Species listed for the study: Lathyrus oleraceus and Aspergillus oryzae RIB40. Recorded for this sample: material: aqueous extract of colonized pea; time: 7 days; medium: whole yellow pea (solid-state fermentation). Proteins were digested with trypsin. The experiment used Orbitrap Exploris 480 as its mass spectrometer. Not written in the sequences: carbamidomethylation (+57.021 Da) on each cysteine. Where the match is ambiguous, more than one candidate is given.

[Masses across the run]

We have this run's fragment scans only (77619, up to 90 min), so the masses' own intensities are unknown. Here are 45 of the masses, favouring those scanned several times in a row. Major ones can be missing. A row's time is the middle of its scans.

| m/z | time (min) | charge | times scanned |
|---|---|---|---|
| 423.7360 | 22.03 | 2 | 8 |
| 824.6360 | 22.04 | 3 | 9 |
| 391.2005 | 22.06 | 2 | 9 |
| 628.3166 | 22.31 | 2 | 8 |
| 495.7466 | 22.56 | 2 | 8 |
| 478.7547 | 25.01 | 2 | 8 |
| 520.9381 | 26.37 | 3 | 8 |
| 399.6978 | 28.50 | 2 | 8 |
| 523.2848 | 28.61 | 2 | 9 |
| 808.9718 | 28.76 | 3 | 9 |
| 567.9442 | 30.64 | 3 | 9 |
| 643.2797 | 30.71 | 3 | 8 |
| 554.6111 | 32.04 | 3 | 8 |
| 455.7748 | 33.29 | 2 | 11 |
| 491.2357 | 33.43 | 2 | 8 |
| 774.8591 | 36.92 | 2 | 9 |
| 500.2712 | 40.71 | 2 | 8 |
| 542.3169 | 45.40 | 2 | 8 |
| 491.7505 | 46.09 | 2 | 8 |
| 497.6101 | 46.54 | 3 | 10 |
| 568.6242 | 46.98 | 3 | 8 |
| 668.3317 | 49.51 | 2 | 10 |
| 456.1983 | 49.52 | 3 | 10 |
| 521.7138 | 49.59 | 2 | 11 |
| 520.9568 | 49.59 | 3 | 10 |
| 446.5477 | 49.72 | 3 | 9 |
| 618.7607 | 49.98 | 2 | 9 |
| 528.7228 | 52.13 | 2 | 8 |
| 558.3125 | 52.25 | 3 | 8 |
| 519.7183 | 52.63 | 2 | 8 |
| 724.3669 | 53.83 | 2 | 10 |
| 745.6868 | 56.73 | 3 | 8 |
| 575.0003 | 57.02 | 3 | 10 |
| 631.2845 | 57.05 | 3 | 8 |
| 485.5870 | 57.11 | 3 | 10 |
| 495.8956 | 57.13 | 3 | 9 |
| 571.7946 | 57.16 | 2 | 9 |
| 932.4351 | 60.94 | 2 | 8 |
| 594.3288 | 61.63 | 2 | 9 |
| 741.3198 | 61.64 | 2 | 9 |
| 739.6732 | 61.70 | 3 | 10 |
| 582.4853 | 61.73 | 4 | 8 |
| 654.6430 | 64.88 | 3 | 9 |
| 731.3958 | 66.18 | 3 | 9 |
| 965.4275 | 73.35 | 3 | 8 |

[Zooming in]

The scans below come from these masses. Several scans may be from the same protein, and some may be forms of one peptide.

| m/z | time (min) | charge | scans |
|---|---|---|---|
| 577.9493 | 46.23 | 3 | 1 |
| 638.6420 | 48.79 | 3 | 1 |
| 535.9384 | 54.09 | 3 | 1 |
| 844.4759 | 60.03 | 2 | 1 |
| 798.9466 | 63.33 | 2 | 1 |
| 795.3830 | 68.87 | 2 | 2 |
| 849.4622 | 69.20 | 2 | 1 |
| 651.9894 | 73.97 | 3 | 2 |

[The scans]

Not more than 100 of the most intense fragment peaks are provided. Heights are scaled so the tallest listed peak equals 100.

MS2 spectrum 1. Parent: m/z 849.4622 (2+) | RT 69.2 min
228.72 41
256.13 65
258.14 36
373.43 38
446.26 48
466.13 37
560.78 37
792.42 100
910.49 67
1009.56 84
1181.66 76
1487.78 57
Leading candidate: IPGTFTAVSTYIVAEK with an M+1 precursor
Estimated confidence: fairly confident, 90%
Assignments:
256.13	internal-PGT
258.14	y2-H2O+
446.26	y4+
792.42	y15++
910.49	y8+
1009.56	y9+
1181.66	y11+

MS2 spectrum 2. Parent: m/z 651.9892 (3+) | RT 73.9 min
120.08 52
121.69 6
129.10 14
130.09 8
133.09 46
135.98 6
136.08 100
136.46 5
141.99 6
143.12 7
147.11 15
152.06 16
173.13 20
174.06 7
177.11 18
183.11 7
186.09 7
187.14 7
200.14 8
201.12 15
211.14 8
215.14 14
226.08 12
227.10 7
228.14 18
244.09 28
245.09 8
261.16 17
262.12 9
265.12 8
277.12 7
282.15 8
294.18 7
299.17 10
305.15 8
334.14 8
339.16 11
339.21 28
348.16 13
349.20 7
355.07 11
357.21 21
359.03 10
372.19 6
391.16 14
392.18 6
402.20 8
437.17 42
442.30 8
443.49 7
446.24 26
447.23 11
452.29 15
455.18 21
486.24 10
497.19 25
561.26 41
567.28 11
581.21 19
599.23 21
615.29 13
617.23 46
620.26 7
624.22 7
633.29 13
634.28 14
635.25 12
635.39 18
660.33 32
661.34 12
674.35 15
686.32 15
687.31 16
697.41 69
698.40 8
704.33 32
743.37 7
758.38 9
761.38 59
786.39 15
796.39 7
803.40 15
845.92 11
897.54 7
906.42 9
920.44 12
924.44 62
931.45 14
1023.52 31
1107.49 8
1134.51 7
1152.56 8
Leading candidate: ENLFEAVQVYTVDGQNK
Estimated confidence: confident, 99%
Assignments:
120.08	immonium F
129.10	y1-H2O+
130.09	y1-NH3+
136.08	immonium Y
147.11	y1+
173.13	internal-TV-CO
183.11	internal-TV-H2O
186.09	internal-GQ
200.14	internal-NL-CO
201.12	internal-TV
226.08	b2-H2O+
228.14	internal-NL
244.09	b2+
261.16	y2+
265.12	internal-YT
277.12	internal-FE
299.17	internal-AVQ
339.16	b3-H2O+
348.16	internal-FEA
372.19	y3-NH3+
446.24	y4+
486.24	b4-H2O+
561.26	y5+
567.28	y10-H2O++
615.29	b5-H2O+
633.29	b5+
660.33	y6+
661.34	y12++
686.32	b6-H2O+
687.31	b6-NH3+
704.33	b6+
743.37	y7-H2O+
761.38	y7+
803.40	b7+
906.42	y8-H2O+
924.44	y8+
931.45	b8+
1023.52	y9+

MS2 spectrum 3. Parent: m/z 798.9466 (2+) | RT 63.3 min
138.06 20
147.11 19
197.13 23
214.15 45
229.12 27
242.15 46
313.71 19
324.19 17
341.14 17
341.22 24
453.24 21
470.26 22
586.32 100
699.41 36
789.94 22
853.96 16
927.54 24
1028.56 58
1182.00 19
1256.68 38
Leading candidate: QLVEVTEVLPGADVK
Estimated confidence: confident, 99%
Assignments:
147.11	y1+
214.15	a2+
229.12	internal-VE
242.15	b2+
324.19	b3-NH3+
341.14	internal-PGAD
341.22	b3+
453.24	b4-NH3+
470.26	b4+
586.32	y6+
699.41	y7+
789.94	precursor-H2O++
1028.56	y10+
1256.68	y12+

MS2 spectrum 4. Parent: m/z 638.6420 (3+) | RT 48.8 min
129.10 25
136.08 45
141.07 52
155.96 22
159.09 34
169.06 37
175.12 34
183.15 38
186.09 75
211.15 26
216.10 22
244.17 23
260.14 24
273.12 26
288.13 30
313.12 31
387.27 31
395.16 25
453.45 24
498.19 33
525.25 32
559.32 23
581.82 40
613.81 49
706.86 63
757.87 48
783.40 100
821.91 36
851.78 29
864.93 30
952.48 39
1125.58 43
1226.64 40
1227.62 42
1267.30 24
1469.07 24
Leading candidate: ANSGATWTNDISHGDLVR
Estimated confidence: confident, 99%
Assignments:
159.09	immonium W
169.06	b2-NH3+
175.12	y1+
186.09	b2+
216.10	internal-TN
260.14	internal-TW-CO
273.12	b3+
288.13	internal-TW
313.12	b4-NH3+
387.27	y3+
559.32	y5+
613.81	y11++
706.86	y12++
783.40	y7+
864.93	y16++
1125.58	y10+
1226.64	y11+

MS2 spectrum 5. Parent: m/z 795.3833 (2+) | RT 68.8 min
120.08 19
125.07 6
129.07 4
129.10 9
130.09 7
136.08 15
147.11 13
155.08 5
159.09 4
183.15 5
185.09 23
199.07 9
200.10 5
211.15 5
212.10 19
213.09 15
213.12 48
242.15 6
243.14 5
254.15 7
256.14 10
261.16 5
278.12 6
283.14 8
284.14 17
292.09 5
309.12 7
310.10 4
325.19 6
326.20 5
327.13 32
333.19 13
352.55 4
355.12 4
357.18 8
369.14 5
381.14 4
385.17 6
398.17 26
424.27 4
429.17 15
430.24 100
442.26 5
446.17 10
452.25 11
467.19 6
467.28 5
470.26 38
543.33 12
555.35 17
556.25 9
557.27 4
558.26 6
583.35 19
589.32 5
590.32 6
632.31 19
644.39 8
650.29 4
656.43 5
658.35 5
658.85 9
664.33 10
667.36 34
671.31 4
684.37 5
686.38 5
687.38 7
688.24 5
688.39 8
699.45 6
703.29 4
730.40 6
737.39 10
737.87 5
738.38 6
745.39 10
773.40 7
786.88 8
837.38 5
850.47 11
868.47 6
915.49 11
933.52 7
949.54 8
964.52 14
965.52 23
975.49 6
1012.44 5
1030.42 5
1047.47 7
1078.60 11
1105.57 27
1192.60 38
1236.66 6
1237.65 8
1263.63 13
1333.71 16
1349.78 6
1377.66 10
Leading candidate: DPNASGDYNLLPWK
Estimated confidence: confident, 99%
Assignments:
129.10	y1-H2O+
130.09	y1-NH3+
136.08	immonium Y
147.11	y1+
159.09	immonium W
185.09	a2+
213.09	b2+
283.14	internal-PNA
309.12	b3-H2O+
310.10	b3-NH3+
327.13	b3+
333.19	y2+
381.14	b4-NH3+
398.17	b4+
430.24	y3+
467.19	b5-H2O+
543.33	y4+
737.87	y13++
738.38	y13++ M+1
933.52	y7+
1030.42	b10-NH3+
1105.57	y9+
1192.60	y10+
1263.63	y11+

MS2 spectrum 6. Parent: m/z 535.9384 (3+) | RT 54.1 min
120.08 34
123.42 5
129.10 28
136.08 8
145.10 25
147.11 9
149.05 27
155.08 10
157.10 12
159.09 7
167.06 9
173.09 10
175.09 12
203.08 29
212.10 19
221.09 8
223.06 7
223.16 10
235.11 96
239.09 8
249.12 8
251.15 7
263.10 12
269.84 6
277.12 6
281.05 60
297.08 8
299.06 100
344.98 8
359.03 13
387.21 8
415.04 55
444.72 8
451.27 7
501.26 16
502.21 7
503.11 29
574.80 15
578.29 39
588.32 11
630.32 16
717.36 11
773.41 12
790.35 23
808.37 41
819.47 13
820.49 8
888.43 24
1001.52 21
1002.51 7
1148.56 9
Leading candidate: ATGVEFLDGQHLYR
Estimated confidence: confident, 99%
Assignments:
120.08	immonium F
136.08	immonium Y
145.10	a2+
155.08	b2-H2O+
173.09	b2+
212.10	b3-H2O+
387.21	y6++
444.72	y7++
451.27	y3+
501.26	y8++
574.80	y9++
588.32	y4+
630.32	y10-H2O++
717.36	y12++
773.41	y6+
888.43	y7+
1001.52	y8+

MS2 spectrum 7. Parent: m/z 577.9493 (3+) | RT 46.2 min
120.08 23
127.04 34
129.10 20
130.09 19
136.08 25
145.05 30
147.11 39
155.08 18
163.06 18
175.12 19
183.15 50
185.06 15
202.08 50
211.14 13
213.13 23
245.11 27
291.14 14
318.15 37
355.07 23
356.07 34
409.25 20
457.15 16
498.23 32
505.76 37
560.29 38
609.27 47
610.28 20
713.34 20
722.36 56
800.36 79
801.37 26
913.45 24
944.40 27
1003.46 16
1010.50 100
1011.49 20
Leading candidate: PGYYQIPISTNDAHR
Estimated confidence: confident, 99%
Assignments:
136.08	immonium Y
155.08	b2+
175.12	y1+
183.15	internal-IP-CO
211.14	internal-IP
318.15	b3+
498.23	y4+
505.76	y9++
609.27	b5+
713.34	y6+
722.36	b6+
800.36	y7+
913.45	y8+
1010.50	y9+

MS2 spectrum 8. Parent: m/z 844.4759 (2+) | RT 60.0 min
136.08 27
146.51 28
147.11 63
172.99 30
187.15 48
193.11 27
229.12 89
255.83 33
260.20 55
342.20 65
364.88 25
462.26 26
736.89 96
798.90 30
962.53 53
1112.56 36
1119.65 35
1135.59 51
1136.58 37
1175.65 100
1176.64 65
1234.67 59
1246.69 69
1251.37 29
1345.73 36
Leading candidate: EVIVAGGVYNSPQLLK with an M+1 precursor
Estimated confidence: fairly confident, 90%
Assignments:
136.08	immonium Y
147.11	y1+
229.12	b2+
260.20	y2+
342.20	b3+
962.53	y8+
1175.65	y11+
1246.69	y12+

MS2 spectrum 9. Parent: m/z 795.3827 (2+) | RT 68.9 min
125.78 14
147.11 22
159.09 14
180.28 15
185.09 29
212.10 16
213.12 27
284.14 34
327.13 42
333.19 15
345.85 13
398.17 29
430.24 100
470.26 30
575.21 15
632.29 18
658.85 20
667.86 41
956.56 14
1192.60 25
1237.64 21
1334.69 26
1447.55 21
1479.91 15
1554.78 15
Same precursor as scan 5 and at about the same time. The peaks in common include scan 5's b3+, b4+, y1+, y2+, y3+ and y10+.
Leading candidate: DPNASGDYNLLPWK
Estimated confidence: fairly confident, 90%
Assignments:
147.11	y1+
159.09	immonium W
185.09	a2+
212.10	internal-PN
284.14	internal-PW
327.13	b3+
333.19	y2+
398.17	b4+
430.24	y3+
1192.60	y10+

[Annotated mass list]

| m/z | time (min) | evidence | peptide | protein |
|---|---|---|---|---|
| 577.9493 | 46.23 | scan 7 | PGYYQIPISTNDAHR | DNA, SC113 (Q2U6B3) |
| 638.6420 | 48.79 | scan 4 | ANSGATWTNDISHGDLVR | axhA |
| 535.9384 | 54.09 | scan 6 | ATGVEFLDGQHLYR | DNA, SC113 (Q2U6B3) |
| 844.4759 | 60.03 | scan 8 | EVIVAGGVYNSPQLLK with an M+1 precursor | DNA, SC113 (Q2U6B3) |
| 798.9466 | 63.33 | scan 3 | QLVEVTEVLPGADVK | DNA, SC113 (Q2U6B3) |
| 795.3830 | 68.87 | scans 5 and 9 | DPNASGDYNLLPWK | axhA |
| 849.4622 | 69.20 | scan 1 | IPGTFTAVSTYIVAEK with an M+1 precursor | DNA, SC113 (Q2U6B3) |
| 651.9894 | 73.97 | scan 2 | ENLFEAVQVYTVDGQNK | axhA |

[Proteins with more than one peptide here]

- Scans 1, 3, 6, 7 and 8: 5 peptides of DNA, SC113 (AO090120000309, Q2U6B3). These scans cover residues 251-265, 311-324, 345-360, 550-564 and 621-636 of its 646 residues.
- Scans 2, 4, 5 and 9: 3 peptides of Probable alpha-L-arabinofuranosidase axhA (axhA, Q2U7D2). These scans cover residues 210-226, 268-285 and 307-320 of its 328 residues.